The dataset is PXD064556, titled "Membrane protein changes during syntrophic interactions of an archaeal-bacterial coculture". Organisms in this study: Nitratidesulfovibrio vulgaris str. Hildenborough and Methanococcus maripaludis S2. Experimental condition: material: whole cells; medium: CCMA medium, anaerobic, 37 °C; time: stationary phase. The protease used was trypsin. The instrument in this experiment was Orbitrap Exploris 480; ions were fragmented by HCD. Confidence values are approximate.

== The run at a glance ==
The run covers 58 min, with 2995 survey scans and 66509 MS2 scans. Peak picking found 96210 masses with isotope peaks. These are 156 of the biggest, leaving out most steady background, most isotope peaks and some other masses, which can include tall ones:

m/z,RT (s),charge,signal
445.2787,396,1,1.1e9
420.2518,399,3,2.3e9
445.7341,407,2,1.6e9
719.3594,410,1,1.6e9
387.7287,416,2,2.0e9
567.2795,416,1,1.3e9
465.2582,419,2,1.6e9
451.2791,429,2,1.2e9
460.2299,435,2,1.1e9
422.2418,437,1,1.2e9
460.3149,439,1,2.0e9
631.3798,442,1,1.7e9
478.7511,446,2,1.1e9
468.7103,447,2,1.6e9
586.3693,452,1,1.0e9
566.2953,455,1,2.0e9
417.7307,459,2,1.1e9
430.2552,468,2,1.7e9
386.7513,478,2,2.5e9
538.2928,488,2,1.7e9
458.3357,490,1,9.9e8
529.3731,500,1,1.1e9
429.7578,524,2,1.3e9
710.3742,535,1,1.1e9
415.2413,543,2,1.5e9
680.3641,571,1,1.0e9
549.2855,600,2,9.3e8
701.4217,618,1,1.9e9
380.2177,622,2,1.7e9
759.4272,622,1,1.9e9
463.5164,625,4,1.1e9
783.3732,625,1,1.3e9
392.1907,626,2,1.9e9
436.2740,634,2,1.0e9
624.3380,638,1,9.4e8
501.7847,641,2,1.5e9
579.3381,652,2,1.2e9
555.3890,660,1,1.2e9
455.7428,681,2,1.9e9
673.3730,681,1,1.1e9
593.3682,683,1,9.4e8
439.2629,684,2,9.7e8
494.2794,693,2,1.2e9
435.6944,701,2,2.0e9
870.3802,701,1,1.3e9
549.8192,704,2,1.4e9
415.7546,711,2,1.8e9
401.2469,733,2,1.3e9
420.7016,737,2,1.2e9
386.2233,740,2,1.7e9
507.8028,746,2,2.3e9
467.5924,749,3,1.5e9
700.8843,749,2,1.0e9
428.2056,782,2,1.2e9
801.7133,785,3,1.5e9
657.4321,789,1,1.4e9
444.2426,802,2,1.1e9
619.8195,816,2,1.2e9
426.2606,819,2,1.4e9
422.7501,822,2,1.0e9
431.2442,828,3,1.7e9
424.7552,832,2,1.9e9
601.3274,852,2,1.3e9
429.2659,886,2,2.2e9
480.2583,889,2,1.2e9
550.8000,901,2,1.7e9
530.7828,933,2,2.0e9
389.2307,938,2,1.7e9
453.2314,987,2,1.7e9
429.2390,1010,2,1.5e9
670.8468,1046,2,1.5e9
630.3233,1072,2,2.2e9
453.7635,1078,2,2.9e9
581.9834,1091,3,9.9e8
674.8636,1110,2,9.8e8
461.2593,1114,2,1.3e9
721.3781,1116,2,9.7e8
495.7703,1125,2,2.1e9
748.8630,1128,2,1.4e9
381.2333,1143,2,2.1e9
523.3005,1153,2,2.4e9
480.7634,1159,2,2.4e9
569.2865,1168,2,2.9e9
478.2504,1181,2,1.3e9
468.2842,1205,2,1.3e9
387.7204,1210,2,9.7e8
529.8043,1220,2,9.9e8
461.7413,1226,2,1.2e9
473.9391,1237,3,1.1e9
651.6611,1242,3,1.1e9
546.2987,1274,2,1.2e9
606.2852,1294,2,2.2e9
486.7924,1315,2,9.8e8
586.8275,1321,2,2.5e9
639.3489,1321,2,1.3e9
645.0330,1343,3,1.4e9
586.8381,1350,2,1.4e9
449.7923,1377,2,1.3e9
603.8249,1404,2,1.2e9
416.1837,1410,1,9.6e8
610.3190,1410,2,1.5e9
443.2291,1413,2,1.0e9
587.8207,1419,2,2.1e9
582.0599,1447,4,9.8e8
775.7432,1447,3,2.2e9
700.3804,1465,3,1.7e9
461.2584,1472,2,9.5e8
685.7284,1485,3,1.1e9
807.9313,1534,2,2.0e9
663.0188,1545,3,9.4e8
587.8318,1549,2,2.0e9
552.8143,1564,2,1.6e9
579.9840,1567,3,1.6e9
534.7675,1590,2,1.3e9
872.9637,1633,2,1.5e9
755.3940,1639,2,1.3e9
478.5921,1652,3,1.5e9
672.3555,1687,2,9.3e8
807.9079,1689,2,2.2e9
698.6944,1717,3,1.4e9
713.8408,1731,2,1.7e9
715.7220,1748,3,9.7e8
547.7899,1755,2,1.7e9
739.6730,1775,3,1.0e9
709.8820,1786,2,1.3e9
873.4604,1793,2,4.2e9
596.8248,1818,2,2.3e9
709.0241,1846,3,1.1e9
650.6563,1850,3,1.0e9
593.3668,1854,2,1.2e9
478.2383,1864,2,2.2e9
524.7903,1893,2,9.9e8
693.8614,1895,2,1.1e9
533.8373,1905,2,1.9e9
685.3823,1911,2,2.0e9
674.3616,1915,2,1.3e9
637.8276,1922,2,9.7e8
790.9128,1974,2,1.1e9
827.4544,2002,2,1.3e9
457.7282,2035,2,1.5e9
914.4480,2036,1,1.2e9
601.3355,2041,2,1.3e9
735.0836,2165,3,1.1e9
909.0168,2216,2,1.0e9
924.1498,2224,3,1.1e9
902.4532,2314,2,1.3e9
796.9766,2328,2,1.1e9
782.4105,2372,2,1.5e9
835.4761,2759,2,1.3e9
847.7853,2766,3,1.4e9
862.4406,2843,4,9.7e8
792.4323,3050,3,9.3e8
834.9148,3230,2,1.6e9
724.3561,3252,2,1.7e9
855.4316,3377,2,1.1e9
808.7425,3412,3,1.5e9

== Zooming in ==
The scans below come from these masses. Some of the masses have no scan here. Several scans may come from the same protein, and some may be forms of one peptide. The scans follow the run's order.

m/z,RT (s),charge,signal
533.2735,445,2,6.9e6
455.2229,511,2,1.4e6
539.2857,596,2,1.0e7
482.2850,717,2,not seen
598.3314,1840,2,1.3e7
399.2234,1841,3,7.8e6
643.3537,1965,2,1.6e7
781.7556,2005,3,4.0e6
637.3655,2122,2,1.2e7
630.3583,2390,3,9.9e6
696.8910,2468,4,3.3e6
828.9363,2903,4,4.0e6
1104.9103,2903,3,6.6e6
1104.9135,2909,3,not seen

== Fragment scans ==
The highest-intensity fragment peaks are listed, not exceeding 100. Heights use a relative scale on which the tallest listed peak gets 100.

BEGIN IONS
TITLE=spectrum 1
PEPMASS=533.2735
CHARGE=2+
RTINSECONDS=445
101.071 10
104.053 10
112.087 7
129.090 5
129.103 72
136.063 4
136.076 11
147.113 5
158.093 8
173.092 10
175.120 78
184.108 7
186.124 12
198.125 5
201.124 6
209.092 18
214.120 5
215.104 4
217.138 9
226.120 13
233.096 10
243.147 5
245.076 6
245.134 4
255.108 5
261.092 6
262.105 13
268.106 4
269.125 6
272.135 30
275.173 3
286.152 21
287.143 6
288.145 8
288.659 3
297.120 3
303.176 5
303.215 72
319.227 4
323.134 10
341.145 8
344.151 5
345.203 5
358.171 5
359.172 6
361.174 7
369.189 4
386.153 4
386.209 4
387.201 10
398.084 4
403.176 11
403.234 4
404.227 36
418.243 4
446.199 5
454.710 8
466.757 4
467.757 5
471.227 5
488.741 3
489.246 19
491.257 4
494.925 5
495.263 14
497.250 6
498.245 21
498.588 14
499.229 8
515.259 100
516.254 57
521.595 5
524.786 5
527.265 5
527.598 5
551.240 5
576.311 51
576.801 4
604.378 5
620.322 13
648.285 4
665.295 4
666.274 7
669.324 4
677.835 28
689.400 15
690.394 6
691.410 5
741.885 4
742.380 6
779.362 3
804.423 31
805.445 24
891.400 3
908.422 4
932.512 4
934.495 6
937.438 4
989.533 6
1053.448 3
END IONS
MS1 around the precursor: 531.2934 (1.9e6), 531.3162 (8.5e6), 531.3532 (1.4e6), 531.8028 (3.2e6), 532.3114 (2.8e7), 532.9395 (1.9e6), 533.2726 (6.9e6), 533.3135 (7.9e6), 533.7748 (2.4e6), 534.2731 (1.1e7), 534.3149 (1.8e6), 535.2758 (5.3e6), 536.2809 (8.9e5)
First choice: MENSTSIKR
P(correct): 99%
Not ruled out: none
Protein: Enolase (MMP1328, Q6LXM2, Methanococcus maripaludis)
Assignments:
175.12,y1
303.22,y2
604.38,y5
691.41,y6
805.45,y7
403.23,y7(2+)
934.50,y8
467.76,y8(2+)
261.09,b2
158.09,y1-17
233.10,a2
104.05,imm. M
112.09,imm. R-17

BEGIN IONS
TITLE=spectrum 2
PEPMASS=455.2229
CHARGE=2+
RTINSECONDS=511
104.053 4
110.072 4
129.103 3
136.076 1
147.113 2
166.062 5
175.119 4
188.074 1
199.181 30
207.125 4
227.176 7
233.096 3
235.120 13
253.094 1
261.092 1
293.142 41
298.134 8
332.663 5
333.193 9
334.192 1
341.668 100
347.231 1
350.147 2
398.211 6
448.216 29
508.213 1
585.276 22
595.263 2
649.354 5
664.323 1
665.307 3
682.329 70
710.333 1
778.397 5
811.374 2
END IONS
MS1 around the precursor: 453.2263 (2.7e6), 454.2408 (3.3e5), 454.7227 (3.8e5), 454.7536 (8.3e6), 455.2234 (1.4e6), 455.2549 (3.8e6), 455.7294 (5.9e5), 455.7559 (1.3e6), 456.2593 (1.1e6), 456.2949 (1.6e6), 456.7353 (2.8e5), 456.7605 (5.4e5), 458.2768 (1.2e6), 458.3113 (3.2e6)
Compared with scan 1, the neutral mass is about 156.10 Da lighter. Shared peaks include scan 1's b2. Moved by the same mass: scan 1's y2 to 147.11 (y1 here), y7 to 649.35 (y6 here), y8 to 778.40 (y7 here).
First choice: MENSTSIK
P(correct): 90%
Not ruled out: none
Protein: Enolase (MMP1328, Q6LXM2, Methanococcus maripaludis)
Assignments:
147.11,y1
347.23,y3
649.35,y6
778.40,y7
261.09,b2
129.10,y1-18
233.10,a2
104.05,imm. M

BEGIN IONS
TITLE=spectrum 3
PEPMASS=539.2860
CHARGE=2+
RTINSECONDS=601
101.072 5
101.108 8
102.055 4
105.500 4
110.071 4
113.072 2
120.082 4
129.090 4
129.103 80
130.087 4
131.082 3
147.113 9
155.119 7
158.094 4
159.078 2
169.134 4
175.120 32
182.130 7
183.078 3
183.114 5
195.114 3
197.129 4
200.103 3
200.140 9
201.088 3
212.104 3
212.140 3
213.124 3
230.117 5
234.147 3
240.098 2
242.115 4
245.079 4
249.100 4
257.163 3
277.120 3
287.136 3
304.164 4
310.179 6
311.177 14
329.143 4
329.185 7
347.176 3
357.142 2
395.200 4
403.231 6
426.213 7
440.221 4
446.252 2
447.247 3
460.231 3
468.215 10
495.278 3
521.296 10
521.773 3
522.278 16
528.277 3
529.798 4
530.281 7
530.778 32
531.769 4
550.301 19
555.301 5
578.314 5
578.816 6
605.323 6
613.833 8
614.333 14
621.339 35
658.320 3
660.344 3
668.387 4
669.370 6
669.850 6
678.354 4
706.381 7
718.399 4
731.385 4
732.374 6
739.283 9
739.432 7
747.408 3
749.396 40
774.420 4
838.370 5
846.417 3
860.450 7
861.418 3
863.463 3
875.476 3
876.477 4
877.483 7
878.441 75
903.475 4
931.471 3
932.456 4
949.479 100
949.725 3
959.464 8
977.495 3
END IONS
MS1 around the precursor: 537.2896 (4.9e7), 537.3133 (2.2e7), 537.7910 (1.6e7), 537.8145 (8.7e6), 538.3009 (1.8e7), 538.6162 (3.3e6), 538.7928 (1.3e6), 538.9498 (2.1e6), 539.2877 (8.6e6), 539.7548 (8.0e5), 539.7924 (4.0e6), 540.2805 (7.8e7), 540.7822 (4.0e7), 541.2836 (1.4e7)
First choice: KAEQAFVER
P(correct): 90%
Not ruled out: none
Protein: TRAP transporter solute receptor DctP (DVU_2822, Q727N3, Nitratidesulfovibrio vulgaris)
Assignments:
175.12,y1
304.16,y2
403.23,y3
550.30,y4
621.34,y5
311.18,y5(2+)
749.40,y6
878.44,y7
949.48,y8
200.14,b2
329.19,b3
528.28,b5
774.42,b7
158.09,y1-17
287.14,y2-17
731.39,y6-18
732.37,y6-17
861.42,y7-17
931.47,y8-18
932.46,y8-17
182.13,b2-18
183.11,b2-17
440.22,b4-17
658.32,b6-17
101.11,a1
530.28,prec-18(2+)
530.78,prec-17(2+)
183.08,int(AE-18)
200.10,int(QA)
201.09,int(AE)
347.18,int(QAF)
101.07,imm. Q
102.06,imm. E
120.08,imm. F

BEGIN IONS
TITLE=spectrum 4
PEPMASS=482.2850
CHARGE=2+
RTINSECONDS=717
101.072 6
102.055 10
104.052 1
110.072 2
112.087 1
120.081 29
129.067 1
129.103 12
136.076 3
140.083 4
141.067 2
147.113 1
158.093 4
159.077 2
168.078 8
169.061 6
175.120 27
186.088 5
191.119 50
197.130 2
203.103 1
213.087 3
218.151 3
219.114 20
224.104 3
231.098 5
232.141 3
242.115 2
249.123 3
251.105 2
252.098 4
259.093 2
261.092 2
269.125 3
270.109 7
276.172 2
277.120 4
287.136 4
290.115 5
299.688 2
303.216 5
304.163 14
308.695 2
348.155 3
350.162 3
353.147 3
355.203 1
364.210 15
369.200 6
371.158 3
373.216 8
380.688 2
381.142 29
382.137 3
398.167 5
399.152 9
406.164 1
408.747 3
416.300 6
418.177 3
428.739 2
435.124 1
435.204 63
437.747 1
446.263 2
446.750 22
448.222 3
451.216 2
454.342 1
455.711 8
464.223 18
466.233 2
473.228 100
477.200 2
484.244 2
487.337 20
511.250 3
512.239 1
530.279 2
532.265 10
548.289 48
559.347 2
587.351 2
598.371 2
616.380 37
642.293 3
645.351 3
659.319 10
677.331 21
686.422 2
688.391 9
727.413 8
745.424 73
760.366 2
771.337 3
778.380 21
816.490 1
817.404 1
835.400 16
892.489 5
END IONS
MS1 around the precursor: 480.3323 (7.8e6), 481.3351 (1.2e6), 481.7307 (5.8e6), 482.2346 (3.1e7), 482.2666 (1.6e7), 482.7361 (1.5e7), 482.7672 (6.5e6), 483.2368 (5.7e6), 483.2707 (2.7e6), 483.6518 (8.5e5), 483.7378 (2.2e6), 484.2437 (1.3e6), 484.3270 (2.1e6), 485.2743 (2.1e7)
First choice: FKEIVEAK
P(correct): 90%
Not ruled out: none
Protein: TRAP transporter solute receptor DctP (DVU_2822, Q727N3, Nitratidesulfovibrio vulgaris)
Assignments:
147.11,y1
218.15,y2
446.26,y4
559.35,y5
688.39,y6
816.49,y7
408.75,y7(2+)
276.17,b2
129.10,y1-18
102.06,imm. E
120.08,imm. F
Probable co-eluting peptide: AFEEAIKR, charge 2, m/z 482.27; its peaks: y1 175.12, b2 219.11, y2 303.22, b3 348.16, y3 416.30, b4 477.20, y4 487.34, y5 616.38, y6 745.42, y7 892.49

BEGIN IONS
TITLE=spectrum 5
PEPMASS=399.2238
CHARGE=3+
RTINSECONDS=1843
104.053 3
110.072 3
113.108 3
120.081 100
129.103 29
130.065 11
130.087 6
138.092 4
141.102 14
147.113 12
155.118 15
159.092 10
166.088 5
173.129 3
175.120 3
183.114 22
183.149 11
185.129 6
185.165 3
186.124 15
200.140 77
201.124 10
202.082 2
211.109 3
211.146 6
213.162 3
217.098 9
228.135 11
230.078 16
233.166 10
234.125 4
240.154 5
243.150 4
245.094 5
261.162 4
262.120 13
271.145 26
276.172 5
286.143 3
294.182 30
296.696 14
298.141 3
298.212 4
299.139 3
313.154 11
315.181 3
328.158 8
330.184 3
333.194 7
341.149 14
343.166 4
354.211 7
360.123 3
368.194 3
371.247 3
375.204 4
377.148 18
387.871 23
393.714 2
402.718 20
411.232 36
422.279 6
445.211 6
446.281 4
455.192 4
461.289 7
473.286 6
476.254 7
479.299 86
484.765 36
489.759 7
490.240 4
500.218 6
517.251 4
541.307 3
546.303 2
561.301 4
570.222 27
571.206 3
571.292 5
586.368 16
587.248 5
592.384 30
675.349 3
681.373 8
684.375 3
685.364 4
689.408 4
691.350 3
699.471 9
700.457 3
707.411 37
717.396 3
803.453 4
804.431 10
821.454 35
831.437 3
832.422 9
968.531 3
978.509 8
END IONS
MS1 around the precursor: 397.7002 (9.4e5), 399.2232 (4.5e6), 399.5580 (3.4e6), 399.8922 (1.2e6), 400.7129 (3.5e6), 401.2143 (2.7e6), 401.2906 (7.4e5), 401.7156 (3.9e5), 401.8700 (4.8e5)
First choice: NLFNDIGKFK
P(correct): 99%
Not ruled out: none
Protein: Enolase (MMP1328, Q6LXM2, Methanococcus maripaludis)
Assignments:
147.11,y1
294.18,y2
422.28,y3
479.30,y4
240.15,y4(2+)
592.38,y5
296.70,y5(2+)
707.41,y6
354.21,y6(2+)
821.45,y7
411.23,y7(2+)
968.53,y8
484.77,y8(2+)
541.31,y9(2+)
228.14,b2
375.20,b3
129.10,y1-18
130.09,y1-17
276.17,y2-18
461.29,y4-18
804.43,y7-17
402.72,y7-17(2+)
476.25,y8-17(2+)
211.11,b2-17
587.25,b5-17
200.14,a2
186.12,int(GK)
202.08,int(ND-28)
230.08,int(ND)
233.17,int(LF-28)
234.13,int(FN-28)
261.16,int(LF)
262.12,int(FN)
286.14,int(DIG)
333.19,int(GKF)
377.15,int(FND)
446.28,int(IGKF)
120.08,imm. F

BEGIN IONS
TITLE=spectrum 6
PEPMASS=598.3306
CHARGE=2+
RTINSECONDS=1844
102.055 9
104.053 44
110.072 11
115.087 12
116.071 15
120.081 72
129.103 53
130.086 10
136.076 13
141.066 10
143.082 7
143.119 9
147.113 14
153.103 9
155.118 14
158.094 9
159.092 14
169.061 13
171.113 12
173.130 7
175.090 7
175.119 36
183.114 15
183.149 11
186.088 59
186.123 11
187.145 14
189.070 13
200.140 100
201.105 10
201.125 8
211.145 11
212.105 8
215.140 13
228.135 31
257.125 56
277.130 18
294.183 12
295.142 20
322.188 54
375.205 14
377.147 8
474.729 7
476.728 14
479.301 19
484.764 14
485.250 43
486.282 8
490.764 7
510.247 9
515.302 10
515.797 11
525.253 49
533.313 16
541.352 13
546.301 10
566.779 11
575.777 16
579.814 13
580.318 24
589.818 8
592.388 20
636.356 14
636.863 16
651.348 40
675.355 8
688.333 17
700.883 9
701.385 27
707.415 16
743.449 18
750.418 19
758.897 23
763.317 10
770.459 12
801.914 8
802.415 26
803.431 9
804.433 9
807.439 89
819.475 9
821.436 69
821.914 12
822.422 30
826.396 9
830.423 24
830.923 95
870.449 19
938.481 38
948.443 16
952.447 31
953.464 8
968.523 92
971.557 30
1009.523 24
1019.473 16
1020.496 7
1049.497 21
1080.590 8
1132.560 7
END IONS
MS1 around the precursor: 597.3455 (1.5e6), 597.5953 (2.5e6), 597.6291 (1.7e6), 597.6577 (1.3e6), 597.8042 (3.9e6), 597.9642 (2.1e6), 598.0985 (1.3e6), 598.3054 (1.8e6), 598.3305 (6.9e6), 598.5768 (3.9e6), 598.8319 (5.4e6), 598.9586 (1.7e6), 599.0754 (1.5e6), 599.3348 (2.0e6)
The same neutral mass as scan 5, in a different charge state and at about the same time. The peaks in common include scan 5's b3, y1, y2, y4, y5, y6, y8 and y8(2+).
First choice: NLFNDIGKFK
P(correct): 99%
Not ruled out: none
Protein: Enolase (MMP1328, Q6LXM2, Methanococcus maripaludis)
Assignments:
147.11,y1
294.18,y2
479.30,y4
592.39,y5
707.42,y6
968.52,y8
484.76,y8(2+)
228.14,b2
375.21,b3
129.10,y1-18
130.09,y1-17
804.43,y7-17
200.14,a2
589.82,prec-17(2+)
377.15,int(FND)
120.08,imm. F
Probable co-eluting peptide: ANAMGVTLDFR, charge 2, m/z 597.80; its peaks: y1 175.12, b2 186.09, b3 257.13, y2 322.19, y5 651.35, y6 750.42, y7 807.44, y8 938.48, y9 1009.52

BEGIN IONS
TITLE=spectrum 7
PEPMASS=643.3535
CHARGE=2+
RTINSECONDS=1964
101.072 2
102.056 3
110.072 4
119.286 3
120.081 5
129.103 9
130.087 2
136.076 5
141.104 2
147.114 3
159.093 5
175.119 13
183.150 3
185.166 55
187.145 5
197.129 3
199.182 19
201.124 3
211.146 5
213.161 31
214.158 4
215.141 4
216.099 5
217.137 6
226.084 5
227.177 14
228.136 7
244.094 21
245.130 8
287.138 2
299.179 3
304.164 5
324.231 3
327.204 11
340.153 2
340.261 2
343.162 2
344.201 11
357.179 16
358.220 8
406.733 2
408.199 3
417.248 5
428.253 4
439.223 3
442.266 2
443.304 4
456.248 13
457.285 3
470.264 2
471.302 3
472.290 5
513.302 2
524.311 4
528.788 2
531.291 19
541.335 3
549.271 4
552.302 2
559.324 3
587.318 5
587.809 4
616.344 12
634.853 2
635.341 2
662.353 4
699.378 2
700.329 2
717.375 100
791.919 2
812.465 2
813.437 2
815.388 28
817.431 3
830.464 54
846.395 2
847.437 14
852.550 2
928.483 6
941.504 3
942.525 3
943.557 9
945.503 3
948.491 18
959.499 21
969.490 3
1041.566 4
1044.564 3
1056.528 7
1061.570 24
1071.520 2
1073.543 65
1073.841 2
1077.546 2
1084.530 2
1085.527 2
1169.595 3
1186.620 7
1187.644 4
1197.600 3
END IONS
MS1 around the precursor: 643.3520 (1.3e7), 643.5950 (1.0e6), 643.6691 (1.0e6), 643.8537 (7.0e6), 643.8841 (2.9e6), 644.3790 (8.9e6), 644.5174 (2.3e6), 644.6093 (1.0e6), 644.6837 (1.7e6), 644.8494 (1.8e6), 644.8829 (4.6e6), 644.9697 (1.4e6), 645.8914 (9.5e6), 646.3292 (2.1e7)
First choice: VLNEIWNIER
P(correct): 99%
Not ruled out: none
Protein: Enolase (MMP1328, Q6LXM2, Methanococcus maripaludis)
Assignments:
175.12,y1
304.16,y2
417.25,y3
531.29,y4
717.38,y5
959.50,y7
1073.54,y8
1186.62,y9
213.16,b2
327.20,b3
456.25,b4
287.14,y2-17
813.44,y6-17
1169.60,y9-17
439.22,b4-17
552.30,b5-17
185.17,a2
428.25,a4
216.10,int(NE-28)
226.08,int(NE-18)
228.14,int(LN)
244.09,int(NE)
357.18,int(LNE)
470.26,int(LNEI)
102.06,imm. E
159.09,imm. W
Probable co-eluting peptide: LVMLLTGSPSIR, charge 2, m/z 643.88; its peaks: b3 344.20, b4 457.29, y4 472.29, y5 559.32, y6 616.34, y9 943.56

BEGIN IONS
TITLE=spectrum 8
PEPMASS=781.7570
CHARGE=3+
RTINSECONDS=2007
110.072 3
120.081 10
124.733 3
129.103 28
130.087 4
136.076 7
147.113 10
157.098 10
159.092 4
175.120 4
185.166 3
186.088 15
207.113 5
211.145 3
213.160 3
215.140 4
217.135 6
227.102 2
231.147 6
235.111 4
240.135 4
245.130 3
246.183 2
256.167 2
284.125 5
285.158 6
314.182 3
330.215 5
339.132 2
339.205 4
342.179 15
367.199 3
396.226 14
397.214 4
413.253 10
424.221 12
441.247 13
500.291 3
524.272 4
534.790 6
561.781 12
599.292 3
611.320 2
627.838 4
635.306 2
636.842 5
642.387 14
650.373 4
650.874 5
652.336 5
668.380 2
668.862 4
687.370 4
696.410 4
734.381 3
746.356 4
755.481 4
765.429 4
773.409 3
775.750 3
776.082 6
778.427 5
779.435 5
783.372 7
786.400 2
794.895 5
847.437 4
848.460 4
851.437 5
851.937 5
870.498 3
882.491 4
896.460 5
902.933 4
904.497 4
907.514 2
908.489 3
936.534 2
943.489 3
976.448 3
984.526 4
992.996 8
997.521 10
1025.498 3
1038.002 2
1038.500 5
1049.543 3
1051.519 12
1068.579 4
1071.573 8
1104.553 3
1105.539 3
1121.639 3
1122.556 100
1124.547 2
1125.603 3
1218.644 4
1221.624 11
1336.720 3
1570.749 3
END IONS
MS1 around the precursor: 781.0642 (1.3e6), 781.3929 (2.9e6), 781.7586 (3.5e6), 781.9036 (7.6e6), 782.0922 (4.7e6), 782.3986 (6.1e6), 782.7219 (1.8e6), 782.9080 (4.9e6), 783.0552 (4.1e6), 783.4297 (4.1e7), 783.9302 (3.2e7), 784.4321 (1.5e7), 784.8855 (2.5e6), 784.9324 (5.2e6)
First choice: ELTRPVWDKFSNDIPADLVK
P(correct): 99%
Not ruled out: none
Protein: TRAP transporter solute receptor DctP (DVU_2822, Q727N3, Nitratidesulfovibrio vulgaris)
Assignments:
147.11,y1
246.18,y2
642.39,y6
755.48,y7
870.50,y8
984.53,y9
1071.57,y10
1218.64,y11
500.29,b4
696.41,b6
882.49,b7
997.52,b8
1125.60,b9
636.84,b10(2+)
794.90,b13(2+)
851.44,b14(2+)
993.00,b17(2+)
1049.54,b18(2+)
129.10,y1-18
130.09,y1-17
627.84,b10-18(2+)
1570.75,b13-18
215.14,a2
775.75,prec-18(3+)
776.08,prec-17(3+)
284.13,int(PAD)
120.08,imm. F
159.09,imm. W
851.94,b14(2+) iso1
Probable co-eluting peptide: GVGQVPEIMQFTEK, charge 2, m/z 781.90; its peaks: b2 157.10, b4 342.18, b5 441.25, y4 524.27, y5 652.34, y6 783.37, y7 896.46, y8 1025.50, y9 1122.56, y10 1221.62

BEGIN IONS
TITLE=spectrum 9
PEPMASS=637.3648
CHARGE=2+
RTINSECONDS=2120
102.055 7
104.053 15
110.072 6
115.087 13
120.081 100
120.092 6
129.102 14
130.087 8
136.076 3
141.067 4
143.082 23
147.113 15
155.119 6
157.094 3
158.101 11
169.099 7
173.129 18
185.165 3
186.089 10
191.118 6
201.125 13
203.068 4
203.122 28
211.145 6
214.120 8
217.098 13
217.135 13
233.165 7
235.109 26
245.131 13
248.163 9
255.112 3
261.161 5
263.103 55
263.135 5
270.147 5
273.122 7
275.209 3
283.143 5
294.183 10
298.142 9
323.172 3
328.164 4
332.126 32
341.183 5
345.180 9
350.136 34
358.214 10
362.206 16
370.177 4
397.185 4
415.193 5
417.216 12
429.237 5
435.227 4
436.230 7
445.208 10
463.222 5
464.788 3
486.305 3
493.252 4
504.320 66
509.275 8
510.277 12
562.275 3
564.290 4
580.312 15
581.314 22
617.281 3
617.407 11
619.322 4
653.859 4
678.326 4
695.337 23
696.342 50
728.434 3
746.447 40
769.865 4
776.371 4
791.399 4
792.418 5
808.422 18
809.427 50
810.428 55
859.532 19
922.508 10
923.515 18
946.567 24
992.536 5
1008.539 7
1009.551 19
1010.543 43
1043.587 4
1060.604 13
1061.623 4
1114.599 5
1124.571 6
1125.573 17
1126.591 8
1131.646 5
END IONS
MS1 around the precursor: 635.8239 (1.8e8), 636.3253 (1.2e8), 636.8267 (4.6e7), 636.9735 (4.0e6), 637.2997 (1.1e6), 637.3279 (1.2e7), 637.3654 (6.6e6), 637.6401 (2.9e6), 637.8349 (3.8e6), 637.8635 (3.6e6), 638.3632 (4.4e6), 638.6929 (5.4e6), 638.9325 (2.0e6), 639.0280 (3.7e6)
First choice: AAANSIEIPLFK
P(correct): 99%
Not ruled out: none
Protein: Enolase (MMP1328, Q6LXM2, Methanococcus maripaludis)
Assignments:
147.11,y1
294.18,y2
504.32,y4
617.41,y5
746.45,y6
859.53,y7
946.57,y8
1060.60,y9
1131.65,y10
143.08,b2
214.12,b3
328.16,b4
415.19,b5
129.10,y1-18
130.09,y1-17
728.43,y6-18
464.79,y8-18(2+)
1043.59,y9-17
397.19,b5-18
115.09,a2
255.11,int(ANS-18)
273.12,int(ANS)
358.21,int(PLF)
102.06,imm. E
120.08,imm. F
Probable co-eluting peptide: FDSLIDAFNTK, charge 2, m/z 635.82; its peaks: y2 248.16, b2 263.10, b3 350.14, y3 362.21, b4 463.22, y4 509.28, y5 580.31, y6 695.34, y7 808.42, y9 1008.54

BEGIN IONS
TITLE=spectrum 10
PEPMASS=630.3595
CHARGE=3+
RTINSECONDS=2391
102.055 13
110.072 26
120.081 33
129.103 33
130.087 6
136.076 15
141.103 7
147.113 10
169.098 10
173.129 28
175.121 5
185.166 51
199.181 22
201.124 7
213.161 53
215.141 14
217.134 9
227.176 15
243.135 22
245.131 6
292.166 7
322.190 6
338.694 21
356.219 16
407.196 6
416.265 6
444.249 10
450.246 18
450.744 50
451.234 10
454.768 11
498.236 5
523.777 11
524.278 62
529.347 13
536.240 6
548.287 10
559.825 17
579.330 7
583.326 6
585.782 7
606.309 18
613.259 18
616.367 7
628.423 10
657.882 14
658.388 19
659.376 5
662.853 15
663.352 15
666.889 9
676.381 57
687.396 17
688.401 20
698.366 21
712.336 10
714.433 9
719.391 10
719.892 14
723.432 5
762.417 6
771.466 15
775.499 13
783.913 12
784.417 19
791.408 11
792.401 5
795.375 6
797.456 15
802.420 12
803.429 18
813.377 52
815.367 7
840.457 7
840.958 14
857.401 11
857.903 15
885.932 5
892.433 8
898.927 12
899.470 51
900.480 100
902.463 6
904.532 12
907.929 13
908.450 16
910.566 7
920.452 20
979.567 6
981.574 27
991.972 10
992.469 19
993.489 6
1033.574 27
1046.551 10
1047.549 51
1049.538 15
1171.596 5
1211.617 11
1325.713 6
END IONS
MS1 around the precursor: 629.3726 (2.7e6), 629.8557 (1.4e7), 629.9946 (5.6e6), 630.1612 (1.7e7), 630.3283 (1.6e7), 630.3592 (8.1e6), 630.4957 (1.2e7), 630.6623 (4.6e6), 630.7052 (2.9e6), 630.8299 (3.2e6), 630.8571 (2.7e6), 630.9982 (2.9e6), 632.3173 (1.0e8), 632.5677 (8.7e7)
First choice: unknown

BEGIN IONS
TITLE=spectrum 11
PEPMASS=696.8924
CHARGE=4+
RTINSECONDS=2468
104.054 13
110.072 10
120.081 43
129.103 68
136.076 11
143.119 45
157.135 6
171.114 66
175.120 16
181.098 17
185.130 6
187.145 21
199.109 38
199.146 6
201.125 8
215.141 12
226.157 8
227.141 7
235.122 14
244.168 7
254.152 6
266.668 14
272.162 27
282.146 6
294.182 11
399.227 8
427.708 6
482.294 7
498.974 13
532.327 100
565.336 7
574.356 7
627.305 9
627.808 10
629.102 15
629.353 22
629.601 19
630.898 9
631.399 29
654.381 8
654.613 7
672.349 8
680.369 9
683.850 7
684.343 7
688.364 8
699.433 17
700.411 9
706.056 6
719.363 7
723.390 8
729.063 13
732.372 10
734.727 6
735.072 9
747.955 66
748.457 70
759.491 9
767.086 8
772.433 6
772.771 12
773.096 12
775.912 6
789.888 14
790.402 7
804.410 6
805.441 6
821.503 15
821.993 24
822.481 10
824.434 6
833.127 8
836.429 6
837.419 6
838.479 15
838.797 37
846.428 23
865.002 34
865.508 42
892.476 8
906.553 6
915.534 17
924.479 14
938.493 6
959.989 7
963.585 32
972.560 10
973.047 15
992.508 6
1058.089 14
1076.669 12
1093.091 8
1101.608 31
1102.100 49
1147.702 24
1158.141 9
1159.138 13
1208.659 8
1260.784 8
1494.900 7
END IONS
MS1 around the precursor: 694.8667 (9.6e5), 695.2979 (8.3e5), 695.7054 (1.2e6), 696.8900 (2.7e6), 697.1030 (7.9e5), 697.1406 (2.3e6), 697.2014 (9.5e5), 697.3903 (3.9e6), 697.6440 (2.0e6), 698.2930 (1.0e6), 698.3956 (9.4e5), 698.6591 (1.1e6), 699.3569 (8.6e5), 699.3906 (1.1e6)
First choice: GLTPTISGNNTSFPHIAIGFKVPFLR
P(correct): 75%
Not ruled out: GLTPTISGNNTSFPHLAIGFKVPFLR - 25%
Protein: Enolase (MMP1328, Q6LXM2, Methanococcus maripaludis)
Assignments (best match):
175.12,y1
532.33,y4
266.67,y4(2+)
631.40,y5
759.49,y6
906.55,y7
963.59,y8
482.29,y8(2+)
1076.67,y9
1147.70,y10
574.36,y10(2+)
1260.78,y11
630.90,y11(2+)
699.43,y12(2+)
1494.90,y13
747.96,y13(2+)
498.97,y13(3+)
821.50,y14(2+)
865.00,y15(2+)
915.53,y16(2+)
972.56,y17(2+)
1058.09,y19(2+)
1101.61,y20(2+)
734.73,y20(3+)
1158.14,y21(2+)
772.43,y21(3+)
1208.66,y22(2+)
629.10,y23(4+)
171.11,b2
272.16,b3
833.13,b24(3+)
1093.09,y20-17(2+)
254.15,b3-18
565.34,b6-18
846.43,b17-17(2+)
143.12,a2
244.17,a3
157.14,int(IA-28)
181.10,int(TP-18)
185.13,int(IA)
187.15,int(LT-28)
199.11,int(TP)
201.13,int(IS)
215.14,int(LT)
235.12,int(PH)
399.23,int(PTIS)
110.07,imm. H
120.08,imm. F
629.35,y23(4+) iso1
629.60,y23(4+) iso2
748.46,y13(2+) iso1
772.77,y21(3+) iso1
865.51,y15(2+) iso1
1102.10,y20(2+) iso1

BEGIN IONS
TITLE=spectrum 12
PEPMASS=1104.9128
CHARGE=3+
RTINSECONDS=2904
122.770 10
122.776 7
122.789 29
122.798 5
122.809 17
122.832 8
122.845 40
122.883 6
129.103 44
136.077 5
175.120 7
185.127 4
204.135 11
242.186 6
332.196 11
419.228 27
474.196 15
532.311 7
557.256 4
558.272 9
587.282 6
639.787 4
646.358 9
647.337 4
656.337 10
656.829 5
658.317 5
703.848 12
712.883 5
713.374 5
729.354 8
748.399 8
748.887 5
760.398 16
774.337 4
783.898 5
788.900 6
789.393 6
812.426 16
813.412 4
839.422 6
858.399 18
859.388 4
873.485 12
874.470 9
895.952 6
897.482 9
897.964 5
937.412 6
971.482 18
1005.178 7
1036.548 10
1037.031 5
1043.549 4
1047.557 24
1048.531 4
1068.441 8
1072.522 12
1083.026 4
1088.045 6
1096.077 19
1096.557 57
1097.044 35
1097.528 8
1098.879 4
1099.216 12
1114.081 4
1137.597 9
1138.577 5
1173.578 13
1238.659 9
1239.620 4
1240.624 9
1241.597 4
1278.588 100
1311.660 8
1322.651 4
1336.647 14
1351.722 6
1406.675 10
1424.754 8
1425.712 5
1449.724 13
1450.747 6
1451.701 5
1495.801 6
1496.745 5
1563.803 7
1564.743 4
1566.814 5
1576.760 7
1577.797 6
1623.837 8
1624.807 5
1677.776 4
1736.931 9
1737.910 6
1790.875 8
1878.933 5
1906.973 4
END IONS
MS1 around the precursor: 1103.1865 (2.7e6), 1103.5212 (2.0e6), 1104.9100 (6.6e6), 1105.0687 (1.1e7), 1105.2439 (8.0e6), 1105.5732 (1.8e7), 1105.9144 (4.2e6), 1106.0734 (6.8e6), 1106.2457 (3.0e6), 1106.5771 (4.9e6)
First choice: ALDEGALGERLDAIAAGIGLKPIMYSEYGYR
P(correct): 99%
Not ruled out: none
Protein: TRAP transporter solute receptor DctP (DVU_2822, Q727N3, Nitratidesulfovibrio vulgaris)
Assignments:
175.12,y1
558.27,y4
774.34,y6
937.41,y7
1068.44,y8
1278.59,y10
639.79,y10(2+)
1406.68,y11
703.85,y11(2+)
760.40,y12(2+)
1576.76,y13
788.90,y13(2+)
1037.03,y19(2+)
185.13,b2
557.26,b6
1240.62,b12
1311.66,b13
656.34,b13(2+)
1424.75,b14
712.88,b14(2+)
1495.80,b15
748.40,b15(2+)
1566.81,b16
783.90,b16(2+)
1623.84,b17
812.43,b17(2+)
1736.93,b18
897.48,b19(2+)
647.34,b13-18(2+)
1450.75,b28-18(2+)
1098.88,prec-18(3+)
1099.22,prec-17(3+)
136.08,imm. Y
Probable co-eluting peptide: DRSDLAAELTTYLNNLSQGK, charge 2, m/z 1105.07; its peaks: y2 204.14, y3 332.20, y4 419.23, b4 474.20, y5 532.31, b5 587.28, y6 646.36, b6 658.32, b7 729.35, b8 858.40, y8 873.49, b9 971.48, y9 1036.55, y10 1137.60, b11 1173.58, b12 1336.65, y12 1351.72, b13 1449.72

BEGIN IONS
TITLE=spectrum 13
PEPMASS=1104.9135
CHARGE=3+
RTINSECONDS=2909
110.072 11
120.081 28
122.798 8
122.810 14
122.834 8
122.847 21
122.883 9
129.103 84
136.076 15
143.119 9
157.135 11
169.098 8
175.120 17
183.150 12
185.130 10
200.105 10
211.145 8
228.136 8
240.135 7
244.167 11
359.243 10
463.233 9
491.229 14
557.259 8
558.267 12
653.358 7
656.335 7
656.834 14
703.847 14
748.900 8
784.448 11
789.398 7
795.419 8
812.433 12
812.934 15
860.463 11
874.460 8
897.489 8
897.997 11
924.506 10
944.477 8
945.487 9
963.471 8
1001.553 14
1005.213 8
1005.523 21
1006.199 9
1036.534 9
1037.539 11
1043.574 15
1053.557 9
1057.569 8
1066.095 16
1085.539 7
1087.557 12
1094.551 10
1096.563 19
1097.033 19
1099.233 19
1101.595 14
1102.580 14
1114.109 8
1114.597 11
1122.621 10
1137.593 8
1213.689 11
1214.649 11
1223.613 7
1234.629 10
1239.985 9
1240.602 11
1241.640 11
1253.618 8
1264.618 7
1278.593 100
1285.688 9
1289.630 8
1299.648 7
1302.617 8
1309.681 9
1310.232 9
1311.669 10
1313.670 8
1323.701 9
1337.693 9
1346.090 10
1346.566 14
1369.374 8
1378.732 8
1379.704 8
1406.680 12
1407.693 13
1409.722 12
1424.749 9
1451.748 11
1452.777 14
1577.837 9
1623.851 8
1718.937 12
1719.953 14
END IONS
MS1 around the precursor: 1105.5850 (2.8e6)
Same precursor as scan 12 and at about the same time. Recurring here: scan 12's b17, b17(2+), b19(2+), y1, y4, y10, y11 and y11(2+).
First choice: ALDEGALGERLDAIAAGIGLKPIMYSEYGYR
P(correct): 90%
Not ruled out: none
Protein: TRAP transporter solute receptor DctP (DVU_2822, Q727N3, Nitratidesulfovibrio vulgaris)
Assignments:
175.12,y1
558.27,y4
1278.59,y10
1406.68,y11
703.85,y11(2+)
1001.55,y18(2+)
1094.55,y20(2+)
1378.73,y25(2+)
185.13,b2
557.26,b6
1240.60,b12
1311.67,b13
656.34,b13(2+)
1424.75,b14
1623.85,b17
812.43,b17(2+)
897.49,b19(2+)
1085.54,y20-18(2+)
1313.67,y24-17(2+)
1223.61,b12-17
1407.69,b14-17
1718.94,b18-18
860.46,b18-17(2+)
157.14,a2
1099.23,prec-17(3+)
200.11,int(AAG)
228.14,int(GIG)
136.08,imm. Y
812.93,b17(2+) iso1
898.00,b19(2+) iso1
1719.95,b18-18 iso1

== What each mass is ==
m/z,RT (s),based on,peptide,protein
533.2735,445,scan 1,MENSTSIKR,Enolase (Q6LXM2)
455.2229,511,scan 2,MENSTSIK,Enolase (Q6LXM2)
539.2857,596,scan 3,KAEQAFVER,TRAP transporter solute receptor DctP (Q727N3)
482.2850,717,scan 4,FKEIVEAK,TRAP transporter solute receptor DctP (Q727N3)
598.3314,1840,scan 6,NLFNDIGKFK,Enolase (Q6LXM2)
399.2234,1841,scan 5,NLFNDIGKFK,Enolase (Q6LXM2)
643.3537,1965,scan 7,VLNEIWNIER,Enolase (Q6LXM2)
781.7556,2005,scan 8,ELTRPVWDKFSNDIPADLVK,TRAP transporter solute receptor DctP (Q727N3)
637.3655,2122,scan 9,AAANSIEIPLFK,Enolase (Q6LXM2)
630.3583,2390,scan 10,unassigned,-
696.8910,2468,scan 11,GLTPTISGNNTSFPHIAIGFKVPFLR (I or L uncertain),Enolase (Q6LXM2)
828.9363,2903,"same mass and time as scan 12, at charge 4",ALDEGALGERLDAIAAGIGLKPIMYSEYGYR,TRAP transporter solute receptor DctP (Q727N3)
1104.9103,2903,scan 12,ALDEGALGERLDAIAAGIGLKPIMYSEYGYR,TRAP transporter solute receptor DctP (Q727N3)
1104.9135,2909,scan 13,ALDEGALGERLDAIAAGIGLKPIMYSEYGYR,TRAP transporter solute receptor DctP (Q727N3)

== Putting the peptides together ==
- Scans 1, 2, 5, 6, 7, 9 and 11: 6 peptides of Enolase (MMP1328, Q6LXM2, Methanococcus maripaludis). These scans cover residues 1-9, 94-105, 170-179, 260-285 and 292-301 of its 311 residues.
- Scans 3, 4, 8, 12 and 13: 4 peptides of TRAP transporter solute receptor DctP (DVU_2822, Q727N3, Nitratidesulfovibrio vulgaris). These scans cover residues 52-59, 126-156, 285-293 and 310-329 of its 336 residues.